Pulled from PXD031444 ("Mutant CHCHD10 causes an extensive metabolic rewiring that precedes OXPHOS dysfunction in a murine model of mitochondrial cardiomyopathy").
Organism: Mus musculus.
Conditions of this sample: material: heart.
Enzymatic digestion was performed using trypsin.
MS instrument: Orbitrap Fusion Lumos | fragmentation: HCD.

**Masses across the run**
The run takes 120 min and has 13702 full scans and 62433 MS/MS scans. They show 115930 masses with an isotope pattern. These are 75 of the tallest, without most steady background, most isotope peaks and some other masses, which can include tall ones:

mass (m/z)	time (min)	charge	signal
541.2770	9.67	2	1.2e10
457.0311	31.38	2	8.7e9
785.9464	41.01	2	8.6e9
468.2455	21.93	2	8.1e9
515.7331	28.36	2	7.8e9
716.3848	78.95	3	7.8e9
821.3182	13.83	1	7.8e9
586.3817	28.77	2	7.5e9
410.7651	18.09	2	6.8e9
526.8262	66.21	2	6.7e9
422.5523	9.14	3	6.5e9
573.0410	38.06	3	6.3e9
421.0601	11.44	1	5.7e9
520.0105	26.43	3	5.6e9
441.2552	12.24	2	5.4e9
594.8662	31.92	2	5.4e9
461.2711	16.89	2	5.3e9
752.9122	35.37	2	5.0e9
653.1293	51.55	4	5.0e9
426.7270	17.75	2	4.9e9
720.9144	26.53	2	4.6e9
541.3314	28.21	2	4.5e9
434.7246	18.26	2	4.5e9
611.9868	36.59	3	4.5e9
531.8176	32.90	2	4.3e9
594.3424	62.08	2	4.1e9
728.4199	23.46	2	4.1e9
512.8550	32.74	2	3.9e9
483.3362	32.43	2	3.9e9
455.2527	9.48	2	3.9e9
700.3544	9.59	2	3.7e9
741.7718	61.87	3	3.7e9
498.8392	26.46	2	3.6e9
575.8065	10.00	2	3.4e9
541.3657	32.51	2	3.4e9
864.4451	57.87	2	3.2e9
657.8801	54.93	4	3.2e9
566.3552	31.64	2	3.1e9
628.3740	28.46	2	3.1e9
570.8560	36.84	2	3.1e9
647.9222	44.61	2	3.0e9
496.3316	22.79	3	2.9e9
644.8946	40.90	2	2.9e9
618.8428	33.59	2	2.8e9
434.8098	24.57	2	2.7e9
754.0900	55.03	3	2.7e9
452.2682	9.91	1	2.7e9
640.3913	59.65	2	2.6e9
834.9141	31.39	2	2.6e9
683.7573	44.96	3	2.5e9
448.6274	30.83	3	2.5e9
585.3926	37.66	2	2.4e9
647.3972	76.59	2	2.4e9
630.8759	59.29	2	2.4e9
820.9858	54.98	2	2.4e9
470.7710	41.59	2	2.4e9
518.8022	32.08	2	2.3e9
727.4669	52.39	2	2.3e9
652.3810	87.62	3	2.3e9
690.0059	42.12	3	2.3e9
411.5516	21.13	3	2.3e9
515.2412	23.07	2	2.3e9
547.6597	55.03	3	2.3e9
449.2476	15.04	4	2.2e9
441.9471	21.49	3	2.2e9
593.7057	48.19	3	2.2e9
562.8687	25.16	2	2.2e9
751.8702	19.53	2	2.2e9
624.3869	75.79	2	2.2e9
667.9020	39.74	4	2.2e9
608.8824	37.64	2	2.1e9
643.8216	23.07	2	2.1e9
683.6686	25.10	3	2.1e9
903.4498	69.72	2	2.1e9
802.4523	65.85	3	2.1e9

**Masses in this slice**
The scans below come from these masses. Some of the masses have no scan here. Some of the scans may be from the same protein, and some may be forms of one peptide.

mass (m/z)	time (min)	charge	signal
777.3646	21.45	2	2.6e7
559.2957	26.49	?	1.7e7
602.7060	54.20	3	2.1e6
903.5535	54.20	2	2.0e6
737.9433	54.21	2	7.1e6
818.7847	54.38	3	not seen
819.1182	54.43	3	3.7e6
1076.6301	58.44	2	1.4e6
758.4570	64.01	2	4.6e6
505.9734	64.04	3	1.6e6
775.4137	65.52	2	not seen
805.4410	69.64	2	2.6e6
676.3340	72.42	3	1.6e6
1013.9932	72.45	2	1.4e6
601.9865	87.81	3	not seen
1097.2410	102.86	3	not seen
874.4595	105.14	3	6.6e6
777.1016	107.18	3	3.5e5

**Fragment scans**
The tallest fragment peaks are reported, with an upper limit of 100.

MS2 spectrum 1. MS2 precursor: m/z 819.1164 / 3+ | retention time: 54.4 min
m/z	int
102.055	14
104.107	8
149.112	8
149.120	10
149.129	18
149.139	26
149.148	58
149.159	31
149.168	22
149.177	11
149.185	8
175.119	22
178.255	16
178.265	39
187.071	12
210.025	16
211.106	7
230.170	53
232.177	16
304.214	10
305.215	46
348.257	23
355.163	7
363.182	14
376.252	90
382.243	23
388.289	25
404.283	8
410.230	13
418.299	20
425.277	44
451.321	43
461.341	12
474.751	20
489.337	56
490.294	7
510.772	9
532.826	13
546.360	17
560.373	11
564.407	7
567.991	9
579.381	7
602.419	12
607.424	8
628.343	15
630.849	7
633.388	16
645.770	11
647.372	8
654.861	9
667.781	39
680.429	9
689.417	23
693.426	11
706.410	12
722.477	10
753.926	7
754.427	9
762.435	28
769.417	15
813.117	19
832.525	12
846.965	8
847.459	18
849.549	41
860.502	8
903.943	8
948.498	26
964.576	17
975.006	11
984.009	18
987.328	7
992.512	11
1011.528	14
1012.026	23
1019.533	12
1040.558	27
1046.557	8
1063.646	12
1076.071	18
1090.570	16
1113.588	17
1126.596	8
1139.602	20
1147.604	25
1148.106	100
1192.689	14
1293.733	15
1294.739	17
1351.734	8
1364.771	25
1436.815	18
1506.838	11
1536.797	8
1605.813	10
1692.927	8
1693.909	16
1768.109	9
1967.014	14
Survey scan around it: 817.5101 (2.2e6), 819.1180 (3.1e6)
Rank 1: [TMTpro]-ALGSEGEAAATEVDLERK[TMTpro] with an M+1 precursor
Reliability: 99%
Protein: STE20-like serine/threonine-protein kinase (Slk, O54988)
Assignments: imm. E at 102.06, y2++ at 304.21, tag ion at 305.22, a1+ at 348.26, b1+ at 376.25, y4++ at 425.28, y1+ at 451.32, a2+ at 461.34, b2+ at 489.34, b3+ at 546.36, y2+ at 607.42, b4+ at 633.39, y8++ at 647.37, y11++ at 753.93, y11++ 13C at 754.43, b5+ at 762.44, precursor-NH3+++ at 813.12, y4-NH3+ at 832.53, y13++ at 846.97, y13++ 13C at 847.46, y4+ at 849.55, b7+ at 948.50, y5+ at 964.58, b8+ at 1019.53, y6+ at 1063.65, b9+ at 1090.57, y7+ at 1192.69, y8+ at 1293.73, y8+ 13C at 1294.74, y9+ at 1364.77, y11+ at 1506.84, b14+ at 1605.81, y13+ at 1692.93

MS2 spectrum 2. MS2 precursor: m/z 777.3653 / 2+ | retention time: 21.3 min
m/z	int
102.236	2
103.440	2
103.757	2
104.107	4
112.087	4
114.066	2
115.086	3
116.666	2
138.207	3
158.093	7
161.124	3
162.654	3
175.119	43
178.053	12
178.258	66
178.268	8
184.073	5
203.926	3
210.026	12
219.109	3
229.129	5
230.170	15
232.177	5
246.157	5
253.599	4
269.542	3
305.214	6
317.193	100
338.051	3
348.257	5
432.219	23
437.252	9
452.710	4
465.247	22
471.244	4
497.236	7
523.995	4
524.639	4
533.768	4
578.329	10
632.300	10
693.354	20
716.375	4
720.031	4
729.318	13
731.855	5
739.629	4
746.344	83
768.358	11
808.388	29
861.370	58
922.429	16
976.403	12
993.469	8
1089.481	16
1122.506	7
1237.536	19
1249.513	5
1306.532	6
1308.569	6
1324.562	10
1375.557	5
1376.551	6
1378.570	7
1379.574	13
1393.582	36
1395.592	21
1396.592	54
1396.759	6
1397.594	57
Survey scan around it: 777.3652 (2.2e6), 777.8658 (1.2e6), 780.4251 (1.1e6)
Rank 1: [TMTpro]-C[Carbamidomethyl]LDDNAEDAAR
Reliability: 99%
Protein: Cytochrome c oxidase assembly factor 6 homolog (Coa6, Q8BGD8)
Assignments: imm. R-NH3 at 112.09, y1-NH3+ at 158.09, y1+ at 175.12, y2-NH3+ at 229.13, y2+ at 246.16, tag ion at 305.21, y3+ at 317.19, y4+ at 432.22, a1+ at 437.25, b1+ at 465.25, b2+ at 578.33, y6+ at 632.30, b3+ at 693.35, y7-NH3+ at 729.32, y7+ at 746.34, precursor-H2O++ at 768.36, b4+ at 808.39, y8+ at 861.37, b5+ at 922.43, y9+ at 976.40, b6+ at 993.47, y10+ at 1089.48, b7+ at 1122.51, b8+ at 1237.54, b9+ at 1308.57

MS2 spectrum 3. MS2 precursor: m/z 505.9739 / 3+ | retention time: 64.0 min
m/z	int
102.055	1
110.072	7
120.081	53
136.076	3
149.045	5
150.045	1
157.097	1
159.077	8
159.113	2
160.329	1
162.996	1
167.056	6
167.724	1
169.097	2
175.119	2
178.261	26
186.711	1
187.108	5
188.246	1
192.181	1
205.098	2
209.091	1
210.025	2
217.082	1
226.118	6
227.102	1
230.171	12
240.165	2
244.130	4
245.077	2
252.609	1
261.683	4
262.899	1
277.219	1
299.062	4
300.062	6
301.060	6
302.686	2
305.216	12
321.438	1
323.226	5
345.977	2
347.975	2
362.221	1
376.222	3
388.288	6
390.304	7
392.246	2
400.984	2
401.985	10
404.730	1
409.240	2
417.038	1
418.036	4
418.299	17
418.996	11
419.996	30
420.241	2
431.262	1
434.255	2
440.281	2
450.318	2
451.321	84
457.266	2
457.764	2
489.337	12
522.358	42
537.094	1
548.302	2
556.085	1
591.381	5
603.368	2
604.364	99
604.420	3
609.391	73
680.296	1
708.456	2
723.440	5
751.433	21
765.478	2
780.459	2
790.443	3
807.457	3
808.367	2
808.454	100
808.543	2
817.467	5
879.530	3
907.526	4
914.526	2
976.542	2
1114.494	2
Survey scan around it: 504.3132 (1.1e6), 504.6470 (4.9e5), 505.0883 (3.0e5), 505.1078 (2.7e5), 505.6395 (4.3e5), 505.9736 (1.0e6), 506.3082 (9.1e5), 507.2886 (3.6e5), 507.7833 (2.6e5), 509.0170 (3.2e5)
Rank 1: [TMTpro]-LADFGVSAK[TMTpro]
Reliability: 99%
Protein: STE20-like serine/threonine-protein kinase (Slk, O54988) (or a close relative)
Assignments: imm. F at 120.08, internal GV at 157.10, internal SA at 159.08, internal VS-CO at 159.11, internal VS-H2O at 169.10, internal VS at 187.11, internal FG at 205.10, internal GVS-H2O at 226.12, internal GVS at 244.13, y2++ at 261.68, tag ion at 305.22, a1+ at 390.30, b1+ at 418.30, y1+ at 451.32, b2+ at 489.34, y2+ at 522.36, y3-H2O+ at 591.38, b3+ at 604.36, y3+ at 609.39, y4+ at 708.46, a4+ at 723.44, b4+ at 751.43, y5+ at 765.48, a5+ at 780.46, b5-H2O+ at 790.44, b5+ at 808.45, a6+ at 879.53, b6+ at 907.53, b7-H2O+ at 976.54

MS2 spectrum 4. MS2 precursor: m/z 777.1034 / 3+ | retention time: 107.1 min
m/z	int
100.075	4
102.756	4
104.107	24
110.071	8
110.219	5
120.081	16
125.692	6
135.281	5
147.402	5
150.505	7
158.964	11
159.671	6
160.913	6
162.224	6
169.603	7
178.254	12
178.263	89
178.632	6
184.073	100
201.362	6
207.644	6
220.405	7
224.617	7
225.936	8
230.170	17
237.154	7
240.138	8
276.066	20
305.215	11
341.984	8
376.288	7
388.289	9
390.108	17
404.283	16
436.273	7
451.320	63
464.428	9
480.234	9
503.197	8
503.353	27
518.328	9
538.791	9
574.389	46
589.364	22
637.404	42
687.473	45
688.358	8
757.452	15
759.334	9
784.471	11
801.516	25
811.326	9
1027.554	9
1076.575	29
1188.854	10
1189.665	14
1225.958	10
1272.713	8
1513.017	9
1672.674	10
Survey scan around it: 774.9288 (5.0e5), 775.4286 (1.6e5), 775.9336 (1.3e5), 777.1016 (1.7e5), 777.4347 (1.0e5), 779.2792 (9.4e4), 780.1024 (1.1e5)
Rank 1: [TMTpro]-VVALNC[Carbamidomethyl]DLIGDAFWK[TMTpro]
Reliability: 99%
Protein: Probable tRNA(His) guanylyltransferase (Thg1l, Q9CY52)
Assignments: imm. F at 120.08, tag ion at 305.22, a1+ at 376.29, internal NC[Carbamidomethyl]D at 390.11, b1+ at 404.28, y1+ at 451.32, internal LNC[Carbamidomethyl]D at 503.20, b2+ at 503.35, b3+ at 574.39, y2+ at 637.40, b4+ at 687.47, y3+ at 784.47, b5+ at 801.52, y6+ at 1027.55, b7+ at 1076.58, b8+ at 1189.67

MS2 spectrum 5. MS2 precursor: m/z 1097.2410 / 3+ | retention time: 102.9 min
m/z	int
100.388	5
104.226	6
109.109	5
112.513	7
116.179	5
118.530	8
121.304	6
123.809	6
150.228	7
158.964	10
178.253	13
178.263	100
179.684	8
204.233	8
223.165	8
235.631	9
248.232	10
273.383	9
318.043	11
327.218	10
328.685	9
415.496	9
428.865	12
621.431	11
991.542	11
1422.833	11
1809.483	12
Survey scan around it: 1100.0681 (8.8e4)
Rank 1: none found

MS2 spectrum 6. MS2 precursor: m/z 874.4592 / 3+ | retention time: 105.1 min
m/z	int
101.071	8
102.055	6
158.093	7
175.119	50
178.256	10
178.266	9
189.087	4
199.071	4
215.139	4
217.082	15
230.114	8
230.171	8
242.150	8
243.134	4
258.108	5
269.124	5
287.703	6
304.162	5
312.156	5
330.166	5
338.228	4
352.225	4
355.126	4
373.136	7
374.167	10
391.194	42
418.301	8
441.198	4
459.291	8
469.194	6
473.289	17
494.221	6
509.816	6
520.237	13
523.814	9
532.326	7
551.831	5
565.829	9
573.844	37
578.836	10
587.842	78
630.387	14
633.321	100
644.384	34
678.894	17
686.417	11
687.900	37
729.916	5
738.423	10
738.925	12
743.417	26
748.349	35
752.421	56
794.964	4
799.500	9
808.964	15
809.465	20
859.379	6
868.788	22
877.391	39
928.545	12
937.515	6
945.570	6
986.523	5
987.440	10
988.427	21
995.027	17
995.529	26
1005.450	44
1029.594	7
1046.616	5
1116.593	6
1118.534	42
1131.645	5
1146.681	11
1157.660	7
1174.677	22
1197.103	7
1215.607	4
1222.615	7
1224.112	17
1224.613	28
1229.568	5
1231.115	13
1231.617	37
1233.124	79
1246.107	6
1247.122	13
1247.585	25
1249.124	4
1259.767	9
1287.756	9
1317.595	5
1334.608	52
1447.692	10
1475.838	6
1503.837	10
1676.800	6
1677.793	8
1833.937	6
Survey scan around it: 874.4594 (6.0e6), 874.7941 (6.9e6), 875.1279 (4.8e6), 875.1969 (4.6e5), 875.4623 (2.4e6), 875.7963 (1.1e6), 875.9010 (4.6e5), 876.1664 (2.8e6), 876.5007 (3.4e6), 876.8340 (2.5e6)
Rank 1: [TMTpro]-IRELETQISELQEDLESER
Reliability: 99%
Protein: Myosin-9 (Myh9, Q8VDD5)
Assignments: imm. Q at 101.07, imm. E at 102.06, y1-NH3+ at 158.09, y1+ at 175.12, internal SE-CO at 189.09, internal SE-H2O at 199.07, internal EL-CO at 215.14, internal SE at 217.08, internal TQ at 230.11, internal QI at 242.15, internal EL at 243.13, internal QE at 258.11, b2++ at 287.70, y2+ at 304.16, internal ISE-H2O at 312.16, internal ISE at 330.17, b3++ at 352.23, internal QED-H2O at 355.13, internal QED at 373.14, y3-NH3+ at 374.17, y3+ at 391.19, b1+ at 418.30, b5++ at 473.29, y8-H2O++ at 494.22, y4+ at 520.24, b6++ at 523.81, b7-H2O++ at 578.84, b7++ at 587.84, y5+ at 633.32, b8++ at 644.38, b9-H2O++ at 678.89, b3-NH3+ at 686.42, b9++ at 687.90, b10-H2O++ at 743.42, y6+ at 748.35, b10++ at 752.42, b4-NH3+ at 799.50, b11++ at 808.96, b11++ 13C at 809.47, y7-H2O+ at 859.38, precursor-NH3+++ at 868.79, y7+ at 877.39, b5-NH3+ at 928.55, b13++ at 937.52, b5+ at 945.57, b14-NH3++ at 986.52, y8-H2O+ at 987.44, y8-NH3+ at 988.43, b14++ at 995.03, b14++ 13C at 995.53, y8+ at 1005.45, b6-NH3+ at 1029.59, b6+ at 1046.62, y9+ at 1118.53, a7+ at 1146.68, b7-NH3+ at 1157.66, b7+ at 1174.68, b18-NH3++ at 1215.61, y10-H2O+ at 1229.57, y10+ at 1247.59, a8+ at 1259.77, b8+ at 1287.76, y11+ at 1334.61, y12+ at 1447.69, a10+ at 1475.84, b10+ at 1503.84, y14+ at 1676.80, y14+ 13C at 1677.79

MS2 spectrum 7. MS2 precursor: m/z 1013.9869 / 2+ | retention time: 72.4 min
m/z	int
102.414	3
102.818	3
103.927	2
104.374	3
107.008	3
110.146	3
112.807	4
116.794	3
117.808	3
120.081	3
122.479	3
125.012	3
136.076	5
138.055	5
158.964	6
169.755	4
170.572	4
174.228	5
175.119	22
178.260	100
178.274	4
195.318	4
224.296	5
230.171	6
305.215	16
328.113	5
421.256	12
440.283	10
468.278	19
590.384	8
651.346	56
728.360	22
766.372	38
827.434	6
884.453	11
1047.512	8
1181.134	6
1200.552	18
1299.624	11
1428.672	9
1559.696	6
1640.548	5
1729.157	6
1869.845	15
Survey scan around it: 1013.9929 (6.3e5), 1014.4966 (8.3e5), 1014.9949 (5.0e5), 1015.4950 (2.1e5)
Rank 1: [TMTpro]-YMEVGYVDDTEFVR
Reliability: 90%
Protein: H-2 class I histocompatibility antigen, K-B alpha chain (H2-K1, P01901)
Assignments: imm. F at 120.08, imm. Y at 136.08, y1+ at 175.12, tag ion at 305.22, y3+ at 421.26, a1+ at 440.28, b1+ at 468.28, y5+ at 651.35, b3+ at 728.36, y6+ at 766.37, b4+ at 827.43, b5+ at 884.45, b6+ at 1047.51, y10+ at 1200.55, y11+ at 1299.62, y12+ at 1428.67, y13+ at 1559.70

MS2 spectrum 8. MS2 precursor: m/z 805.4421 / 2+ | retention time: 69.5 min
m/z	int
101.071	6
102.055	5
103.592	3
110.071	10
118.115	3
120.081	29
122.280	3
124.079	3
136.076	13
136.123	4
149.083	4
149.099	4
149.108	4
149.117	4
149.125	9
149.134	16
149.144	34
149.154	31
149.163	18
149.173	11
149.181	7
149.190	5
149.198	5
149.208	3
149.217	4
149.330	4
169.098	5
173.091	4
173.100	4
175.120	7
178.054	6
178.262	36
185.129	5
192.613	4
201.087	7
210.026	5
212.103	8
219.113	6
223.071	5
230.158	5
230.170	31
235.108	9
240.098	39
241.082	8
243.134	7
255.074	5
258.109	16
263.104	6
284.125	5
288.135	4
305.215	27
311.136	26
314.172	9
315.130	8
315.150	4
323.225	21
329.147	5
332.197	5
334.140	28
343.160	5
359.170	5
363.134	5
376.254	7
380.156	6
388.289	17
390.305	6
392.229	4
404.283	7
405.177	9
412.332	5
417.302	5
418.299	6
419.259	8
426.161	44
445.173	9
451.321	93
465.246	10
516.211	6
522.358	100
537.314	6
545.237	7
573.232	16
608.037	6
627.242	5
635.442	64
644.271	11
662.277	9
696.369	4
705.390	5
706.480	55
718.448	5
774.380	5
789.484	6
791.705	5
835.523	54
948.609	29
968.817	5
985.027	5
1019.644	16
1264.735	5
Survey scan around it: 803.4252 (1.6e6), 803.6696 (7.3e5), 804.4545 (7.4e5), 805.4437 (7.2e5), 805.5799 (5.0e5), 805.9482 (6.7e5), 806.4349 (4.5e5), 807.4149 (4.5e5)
Rank 1: EQADFAIEALAK[TMTpro]
Reliability: 80%
Not ruled out: EQADFALEALAK[TMTpro] (15%)
Leucine and isoleucine cannot be told apart here.
Protein: Myosin-9 (Myh9, Q8VDD5) (or a close relative)
Assignments for the leading candidate: imm. Q at 101.07, a1+ at 102.06, imm. F at 120.08, internal EA-CO at 173.09, internal AI at 185.13, internal EA at 201.09, internal FA at 219.11, internal DF-CO at 235.11, b2-H2O+ at 240.10, b2-NH3+ at 241.08, internal IE at 243.13, b2+ at 258.11, internal DF at 263.10, tag ion at 305.22, b3-H2O+ at 311.14, internal AIE at 314.17, internal QAD at 315.13, b3+ at 329.15, internal FAI at 332.20, internal ADF at 334.14, internal ADFA at 405.18, b4-H2O+ at 426.16, y1+ at 451.32, y2+ at 522.36, b5-H2O+ at 573.23, y3+ at 635.44, b6-H2O+ at 644.27, b6+ at 662.28, y4+ at 706.48, y5+ at 835.52, y6+ at 948.61, y7+ at 1019.64

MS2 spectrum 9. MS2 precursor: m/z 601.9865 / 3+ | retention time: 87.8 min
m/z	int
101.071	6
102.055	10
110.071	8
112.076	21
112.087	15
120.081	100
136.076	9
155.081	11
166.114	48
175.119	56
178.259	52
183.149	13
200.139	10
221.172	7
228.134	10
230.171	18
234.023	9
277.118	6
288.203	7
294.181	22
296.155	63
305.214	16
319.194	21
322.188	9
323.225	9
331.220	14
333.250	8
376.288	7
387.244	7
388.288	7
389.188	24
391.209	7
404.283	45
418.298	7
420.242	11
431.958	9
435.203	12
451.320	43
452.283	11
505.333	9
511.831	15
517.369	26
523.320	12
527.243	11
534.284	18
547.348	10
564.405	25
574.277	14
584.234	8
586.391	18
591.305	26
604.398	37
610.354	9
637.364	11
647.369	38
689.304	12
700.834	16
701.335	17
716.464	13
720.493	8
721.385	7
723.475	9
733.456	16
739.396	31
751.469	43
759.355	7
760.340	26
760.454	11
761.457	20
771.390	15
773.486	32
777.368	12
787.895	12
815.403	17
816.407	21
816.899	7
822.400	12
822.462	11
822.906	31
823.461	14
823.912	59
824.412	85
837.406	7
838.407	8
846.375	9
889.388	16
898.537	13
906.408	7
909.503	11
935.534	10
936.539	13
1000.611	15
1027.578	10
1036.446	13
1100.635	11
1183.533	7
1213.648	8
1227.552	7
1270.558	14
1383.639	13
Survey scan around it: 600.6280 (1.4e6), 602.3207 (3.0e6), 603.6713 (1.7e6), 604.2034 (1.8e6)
Rank 1: [TMTpro]-VLSFFEADMERR
Reliability: 99%
Protein: KIF-binding protein (Kifbp, Q6ZPU9)
Assignments: imm. E at 102.06, imm. R-NH3 at 112.09, imm. F at 120.08, y2++ at 166.11, y1+ at 175.12, internal FE at 277.12, y4++ at 296.16, tag ion at 305.21, y2+ at 331.22, a1+ at 376.29, y6++ at 389.19, b1+ at 404.28, b2+ at 517.37, y8++ at 527.24, y4-NH3+ at 574.28, b3-H2O+ at 586.39, y4+ at 591.31, b3+ at 604.40, y5-NH3+ at 689.30, y11++ at 700.83, y11++ 13C at 701.34, a4+ at 723.48, b4-H2O+ at 733.46, b4+ at 751.47, y6-H2O+ at 759.36, y6-NH3+ at 760.34, y6+ at 777.37, y7-NH3+ at 889.39, b5+ at 898.54, y7+ at 906.41, b6+ at 1027.58, y8-NH3+ at 1036.45, b8+ at 1213.65, y10-NH3+ at 1270.56, y11-NH3+ at 1383.64

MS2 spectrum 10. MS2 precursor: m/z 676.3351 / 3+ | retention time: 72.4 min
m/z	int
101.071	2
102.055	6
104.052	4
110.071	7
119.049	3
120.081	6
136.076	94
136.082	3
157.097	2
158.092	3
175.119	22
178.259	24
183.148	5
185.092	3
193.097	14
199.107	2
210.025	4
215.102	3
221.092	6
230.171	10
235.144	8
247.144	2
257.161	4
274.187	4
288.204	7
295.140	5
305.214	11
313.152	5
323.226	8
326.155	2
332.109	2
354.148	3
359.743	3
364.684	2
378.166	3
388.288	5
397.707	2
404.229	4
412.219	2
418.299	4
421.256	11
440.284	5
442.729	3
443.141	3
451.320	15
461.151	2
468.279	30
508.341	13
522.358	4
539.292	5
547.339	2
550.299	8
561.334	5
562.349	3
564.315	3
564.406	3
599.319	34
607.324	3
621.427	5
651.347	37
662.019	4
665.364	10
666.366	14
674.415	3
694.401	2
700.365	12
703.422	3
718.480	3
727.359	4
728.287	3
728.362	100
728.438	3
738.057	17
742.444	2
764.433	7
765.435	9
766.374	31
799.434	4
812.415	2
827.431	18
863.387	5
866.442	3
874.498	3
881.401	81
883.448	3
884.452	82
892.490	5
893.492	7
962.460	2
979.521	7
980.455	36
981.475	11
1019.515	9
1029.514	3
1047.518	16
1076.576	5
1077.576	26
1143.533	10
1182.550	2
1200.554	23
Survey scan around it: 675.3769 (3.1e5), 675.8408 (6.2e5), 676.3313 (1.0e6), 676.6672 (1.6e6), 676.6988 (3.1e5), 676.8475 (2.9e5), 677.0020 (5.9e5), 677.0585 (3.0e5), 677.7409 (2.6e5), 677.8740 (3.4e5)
The same neutral mass as scan 7, in a different charge state and at about the same time. Recurring here: scan 7's b4+, b5+, b6+, y1+, y3+, y5+, y6+ and y10+.
Rank 1: [TMTpro]-YMEVGYVDDTEFVR
Reliability: 90%
Protein: H-2 class I histocompatibility antigen, K-B alpha chain (H2-K1, P01901)
Assignments: imm. E at 102.06, imm. M at 104.05, imm. F at 120.08, imm. Y at 136.08, internal VG at 157.10, y1-NH3+ at 158.09, y1+ at 175.12, internal GY-CO at 193.10, internal VD at 215.10, internal GY at 221.09, internal FV at 247.14, y2-NH3+ at 257.16, y2+ at 274.19, tag ion at 305.21, internal DDT at 332.11, internal YVD at 378.17, y3-NH3+ at 404.23, y3+ at 421.26, a1+ at 440.28, internal DDTE at 461.15, b1+ at 468.28, y4+ at 550.30, b2+ at 599.32, y5+ at 651.35, a3+ at 700.37, b3+ at 728.36, y6+ at 766.37, a4+ at 799.43, b4+ at 827.43, y7-H2O+ at 863.39, b5-H2O+ at 866.44, y7+ at 881.40, b5+ at 884.45, y8-H2O+ at 962.46, a6+ at 1019.52, b6-H2O+ at 1029.51, b6+ at 1047.52, y9+ at 1143.53, y10-H2O+ at 1182.55, y10+ at 1200.55

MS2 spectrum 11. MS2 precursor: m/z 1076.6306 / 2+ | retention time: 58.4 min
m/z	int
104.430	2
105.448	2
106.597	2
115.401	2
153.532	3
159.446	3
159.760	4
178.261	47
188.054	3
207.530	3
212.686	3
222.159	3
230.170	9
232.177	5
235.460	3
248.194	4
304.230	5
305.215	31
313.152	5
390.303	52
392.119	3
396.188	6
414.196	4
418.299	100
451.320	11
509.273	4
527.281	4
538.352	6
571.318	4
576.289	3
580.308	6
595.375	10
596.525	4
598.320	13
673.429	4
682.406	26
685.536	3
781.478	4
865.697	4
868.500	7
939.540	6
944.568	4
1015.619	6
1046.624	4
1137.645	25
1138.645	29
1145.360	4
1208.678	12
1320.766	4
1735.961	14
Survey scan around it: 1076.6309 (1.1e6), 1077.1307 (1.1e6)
Rank 1: [TMTpro]-IPGTGTLAPTASVSGSK[TMTpro]
Reliability: 99%
Protein: Reticulon-2 (Rtn2, O70622)
Assignments: tag ion at 305.22, internal PGTG at 313.15, a1+ at 390.30, internal PGTGT at 414.20, b1+ at 418.30, y1+ at 451.32, internal PGTGTL at 527.28, y2+ at 538.35, y3+ at 595.38, b4+ at 673.43, y4+ at 682.41, y5+ at 781.48, y6+ at 868.50, y7+ at 939.54, b7+ at 944.57, b8+ at 1015.62, y9+ at 1137.65, y9+ 13C at 1138.65, y10+ at 1208.68

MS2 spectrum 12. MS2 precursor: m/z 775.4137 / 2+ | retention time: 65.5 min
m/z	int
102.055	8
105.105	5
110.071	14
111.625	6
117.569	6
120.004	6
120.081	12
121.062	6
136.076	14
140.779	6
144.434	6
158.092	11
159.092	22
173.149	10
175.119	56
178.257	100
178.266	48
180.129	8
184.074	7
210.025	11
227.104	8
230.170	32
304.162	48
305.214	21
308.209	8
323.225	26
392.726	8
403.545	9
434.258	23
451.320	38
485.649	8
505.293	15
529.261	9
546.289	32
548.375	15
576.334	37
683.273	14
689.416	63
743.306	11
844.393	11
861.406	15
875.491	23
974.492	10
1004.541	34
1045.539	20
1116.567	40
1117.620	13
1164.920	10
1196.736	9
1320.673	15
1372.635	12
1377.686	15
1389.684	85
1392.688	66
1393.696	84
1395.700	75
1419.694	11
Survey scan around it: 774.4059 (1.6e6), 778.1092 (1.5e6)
Rank 1: [TMTpro]-EAAIWELEER
Reliability: 99%
Protein: STE20-like serine/threonine-protein kinase (Slk, O54988)
Assignments: imm. E at 102.06, y1-NH3+ at 158.09, imm. W at 159.09, y1+ at 175.12, y2+ at 304.16, tag ion at 305.21, b1+ at 434.26, b2+ at 505.29, y4-NH3+ at 529.26, y4+ at 546.29, b3+ at 576.33, b4+ at 689.42, y6-NH3+ at 844.39, y6+ at 861.41, b5+ at 875.49, y7+ at 974.49, b6+ at 1004.54, y8+ at 1045.54, y9+ at 1116.57, b7+ at 1117.62

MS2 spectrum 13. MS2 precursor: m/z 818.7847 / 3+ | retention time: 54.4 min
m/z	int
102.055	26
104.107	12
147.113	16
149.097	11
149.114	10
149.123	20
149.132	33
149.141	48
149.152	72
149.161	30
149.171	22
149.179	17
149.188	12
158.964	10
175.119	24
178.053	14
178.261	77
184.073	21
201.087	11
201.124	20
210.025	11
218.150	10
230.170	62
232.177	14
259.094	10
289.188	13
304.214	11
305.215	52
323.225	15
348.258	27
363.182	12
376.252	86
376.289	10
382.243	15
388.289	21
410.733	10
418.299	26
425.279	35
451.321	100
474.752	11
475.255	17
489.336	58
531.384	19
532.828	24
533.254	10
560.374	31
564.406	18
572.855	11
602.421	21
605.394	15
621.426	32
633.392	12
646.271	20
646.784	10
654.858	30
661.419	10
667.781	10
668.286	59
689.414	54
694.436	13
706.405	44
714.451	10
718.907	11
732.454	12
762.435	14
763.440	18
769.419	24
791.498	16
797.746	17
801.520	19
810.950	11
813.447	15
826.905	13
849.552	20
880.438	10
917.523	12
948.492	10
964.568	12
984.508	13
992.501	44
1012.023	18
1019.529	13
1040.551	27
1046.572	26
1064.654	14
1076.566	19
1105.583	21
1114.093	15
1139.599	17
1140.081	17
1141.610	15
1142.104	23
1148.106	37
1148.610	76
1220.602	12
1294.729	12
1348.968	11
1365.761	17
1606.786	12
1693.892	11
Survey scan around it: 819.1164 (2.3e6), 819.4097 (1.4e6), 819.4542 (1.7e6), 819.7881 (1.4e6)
Rank 1: [TMTpro]-ALGSEGEAAATEVDLERK[TMTpro]
Reliability: 99%
Protein: STE20-like serine/threonine-protein kinase (Slk, O54988)
Assignments: imm. E at 102.06, y2++ at 304.21, tag ion at 305.22, a1+ at 348.26, b1+ at 376.25, y4++ at 425.28, y1+ at 451.32, b2+ at 489.34, a4+ at 605.39, b4+ at 633.39, b5+ at 762.44, y4+ at 849.55, b7+ at 948.49, y5+ at 964.57, b8+ at 1019.53

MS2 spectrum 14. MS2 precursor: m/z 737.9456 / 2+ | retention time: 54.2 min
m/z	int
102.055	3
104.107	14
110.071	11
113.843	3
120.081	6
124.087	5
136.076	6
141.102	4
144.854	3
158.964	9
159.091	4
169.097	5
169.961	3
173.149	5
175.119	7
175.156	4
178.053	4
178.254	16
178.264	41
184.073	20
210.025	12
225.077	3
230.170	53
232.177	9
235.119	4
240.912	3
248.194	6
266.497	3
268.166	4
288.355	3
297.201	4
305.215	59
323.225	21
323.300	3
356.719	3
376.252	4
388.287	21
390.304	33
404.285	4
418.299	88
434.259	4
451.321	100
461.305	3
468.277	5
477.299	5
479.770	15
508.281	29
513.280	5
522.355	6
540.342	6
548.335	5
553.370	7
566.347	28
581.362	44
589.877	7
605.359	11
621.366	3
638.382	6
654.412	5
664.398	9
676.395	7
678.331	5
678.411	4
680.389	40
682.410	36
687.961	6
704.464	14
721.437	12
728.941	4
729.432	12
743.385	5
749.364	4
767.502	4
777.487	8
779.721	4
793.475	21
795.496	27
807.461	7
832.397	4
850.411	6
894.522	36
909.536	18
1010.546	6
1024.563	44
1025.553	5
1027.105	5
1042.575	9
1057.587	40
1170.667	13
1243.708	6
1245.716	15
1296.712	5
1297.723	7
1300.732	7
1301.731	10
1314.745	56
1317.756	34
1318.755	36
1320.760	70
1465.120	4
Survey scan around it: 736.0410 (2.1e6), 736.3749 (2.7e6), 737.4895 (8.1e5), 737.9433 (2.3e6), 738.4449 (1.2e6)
Rank 1: [TMTpro]-LYTLNDK[TMTpro]
Reliability: 99%
Protein: Popeye domain-containing protein 2 (Popdc2, Q9ES82)
Assignments: imm. Y at 136.08, tag ion at 305.22, a1+ at 390.30, b1+ at 418.30, y1+ at 451.32, y2-H2O+ at 548.34, a2+ at 553.37, y2+ at 566.35, b2+ at 581.36, a3+ at 654.41, b3-H2O+ at 664.40, y3+ at 680.39, b3+ at 682.41, precursor-H2O++ at 728.94, precursor-NH3++ at 729.43, a4+ at 767.50, b4-H2O+ at 777.49, y4+ at 793.48, b4+ at 795.50, y5+ at 894.52, b5+ at 909.54, b6+ at 1024.56, y6+ at 1057.59

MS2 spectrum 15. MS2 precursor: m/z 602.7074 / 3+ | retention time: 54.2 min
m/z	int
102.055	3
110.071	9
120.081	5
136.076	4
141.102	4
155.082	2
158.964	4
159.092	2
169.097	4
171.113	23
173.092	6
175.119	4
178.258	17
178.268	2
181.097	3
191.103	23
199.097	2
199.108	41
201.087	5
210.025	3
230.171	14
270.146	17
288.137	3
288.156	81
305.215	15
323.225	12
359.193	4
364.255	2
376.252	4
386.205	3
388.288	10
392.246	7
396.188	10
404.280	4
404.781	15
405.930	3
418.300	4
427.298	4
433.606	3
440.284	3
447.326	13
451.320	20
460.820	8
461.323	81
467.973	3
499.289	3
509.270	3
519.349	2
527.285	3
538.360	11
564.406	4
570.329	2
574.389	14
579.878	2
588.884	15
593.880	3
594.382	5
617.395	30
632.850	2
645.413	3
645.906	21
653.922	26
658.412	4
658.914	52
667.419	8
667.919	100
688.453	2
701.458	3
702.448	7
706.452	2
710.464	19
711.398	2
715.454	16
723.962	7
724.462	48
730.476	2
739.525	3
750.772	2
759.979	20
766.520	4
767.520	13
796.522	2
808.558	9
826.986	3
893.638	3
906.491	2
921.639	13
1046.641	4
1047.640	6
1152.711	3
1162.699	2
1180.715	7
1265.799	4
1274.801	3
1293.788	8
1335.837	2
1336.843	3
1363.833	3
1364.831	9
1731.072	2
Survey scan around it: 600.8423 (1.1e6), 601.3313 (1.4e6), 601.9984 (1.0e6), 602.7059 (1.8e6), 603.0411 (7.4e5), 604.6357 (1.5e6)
Rank 1: [TMTpro]-AK[TMTpro]IPGTGTLAPTA
Reliability: 99%
Protein: Reticulon-2 (Rtn2, O70622)
Assignments: internal AP-CO at 141.10, internal PG at 155.08, internal AP at 169.10, internal PT-CO at 171.11, y2-H2O+ at 173.09, internal PT-H2O at 181.10, y2+ at 191.10, internal PT at 199.11, y3-H2O+ at 270.15, y3+ at 288.16, tag ion at 305.22, y4+ at 359.19, b1+ at 376.25, b2++ at 404.78, b3++ at 461.32, internal PGTGTL at 527.29, b5++ at 538.36, b6-H2O++ at 579.88, b6++ at 588.88, b7++ at 617.40, b8-H2O++ at 658.91, b8++ at 667.92, b9-H2O++ at 715.45, b9++ at 724.46, b10++ at 759.98, b2+ at 808.56, a3+ at 893.64, b3+ at 921.64

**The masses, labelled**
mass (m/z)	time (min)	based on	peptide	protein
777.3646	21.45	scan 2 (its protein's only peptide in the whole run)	[TMTpro]-C[Carbamidomethyl]LDDNAEDAAR	Coa6 (rests on one peptide)
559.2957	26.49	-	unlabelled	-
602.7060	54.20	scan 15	[TMTpro]-AK[TMTpro]IPGTGTLAPTA	Rtn2
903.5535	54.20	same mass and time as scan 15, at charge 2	[TMTpro]-AK[TMTpro]IPGTGTLAPTA	Rtn2
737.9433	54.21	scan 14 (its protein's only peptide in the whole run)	[TMTpro]-LYTLNDK[TMTpro]	Popdc2 (rests on one peptide)
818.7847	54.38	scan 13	[TMTpro]-ALGSEGEAAATEVDLERK[TMTpro]	Slk
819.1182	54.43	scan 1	[TMTpro]-ALGSEGEAAATEVDLERK[TMTpro] with an M+1 precursor	Slk
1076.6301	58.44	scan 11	[TMTpro]-IPGTGTLAPTASVSGSK[TMTpro]	Rtn2
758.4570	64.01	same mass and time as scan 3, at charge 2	[TMTpro]-LADFGVSAK[TMTpro]	Slk (or a close relative)
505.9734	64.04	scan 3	[TMTpro]-LADFGVSAK[TMTpro]	Slk (or a close relative)
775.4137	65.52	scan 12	[TMTpro]-EAAIWELEER	Slk
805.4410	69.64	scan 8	EQADFAIEALAK[TMTpro] (I or L uncertain)	Myh9 (or a close relative)
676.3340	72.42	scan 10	[TMTpro]-YMEVGYVDDTEFVR	H2-K1
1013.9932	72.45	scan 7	[TMTpro]-YMEVGYVDDTEFVR	H2-K1
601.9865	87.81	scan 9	[TMTpro]-VLSFFEADMERR	Kifbp
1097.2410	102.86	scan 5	unlabelled	-
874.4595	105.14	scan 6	[TMTpro]-IRELETQISELQEDLESER	Myh9
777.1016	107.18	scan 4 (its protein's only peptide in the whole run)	[TMTpro]-VVALNC[Carbamidomethyl]DLIGDAFWK[TMTpro]	Thg1l (rests on one peptide)

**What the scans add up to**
- Scans 1, 3, 12 and 13: 3 peptides of STE20-like serine/threonine-protein kinase (Slk, O54988). These scans cover residues 171-179, 663-680 and 1003-1012 of its 1233 residues. 1 of the peptides could also come from a close relative.
- Scans 6 and 8: 2 peptides of Myosin-9 (Myh9, Q8VDD5). These scans cover residues 408-419 and 1106-1124 of its 1960 residues. 1 of the peptides could also come from a close relative.
- Scans 11 and 15: 2 peptides of Reticulon-2 (Rtn2, O70622). These scans cover residues 449-467 of its 471 residues.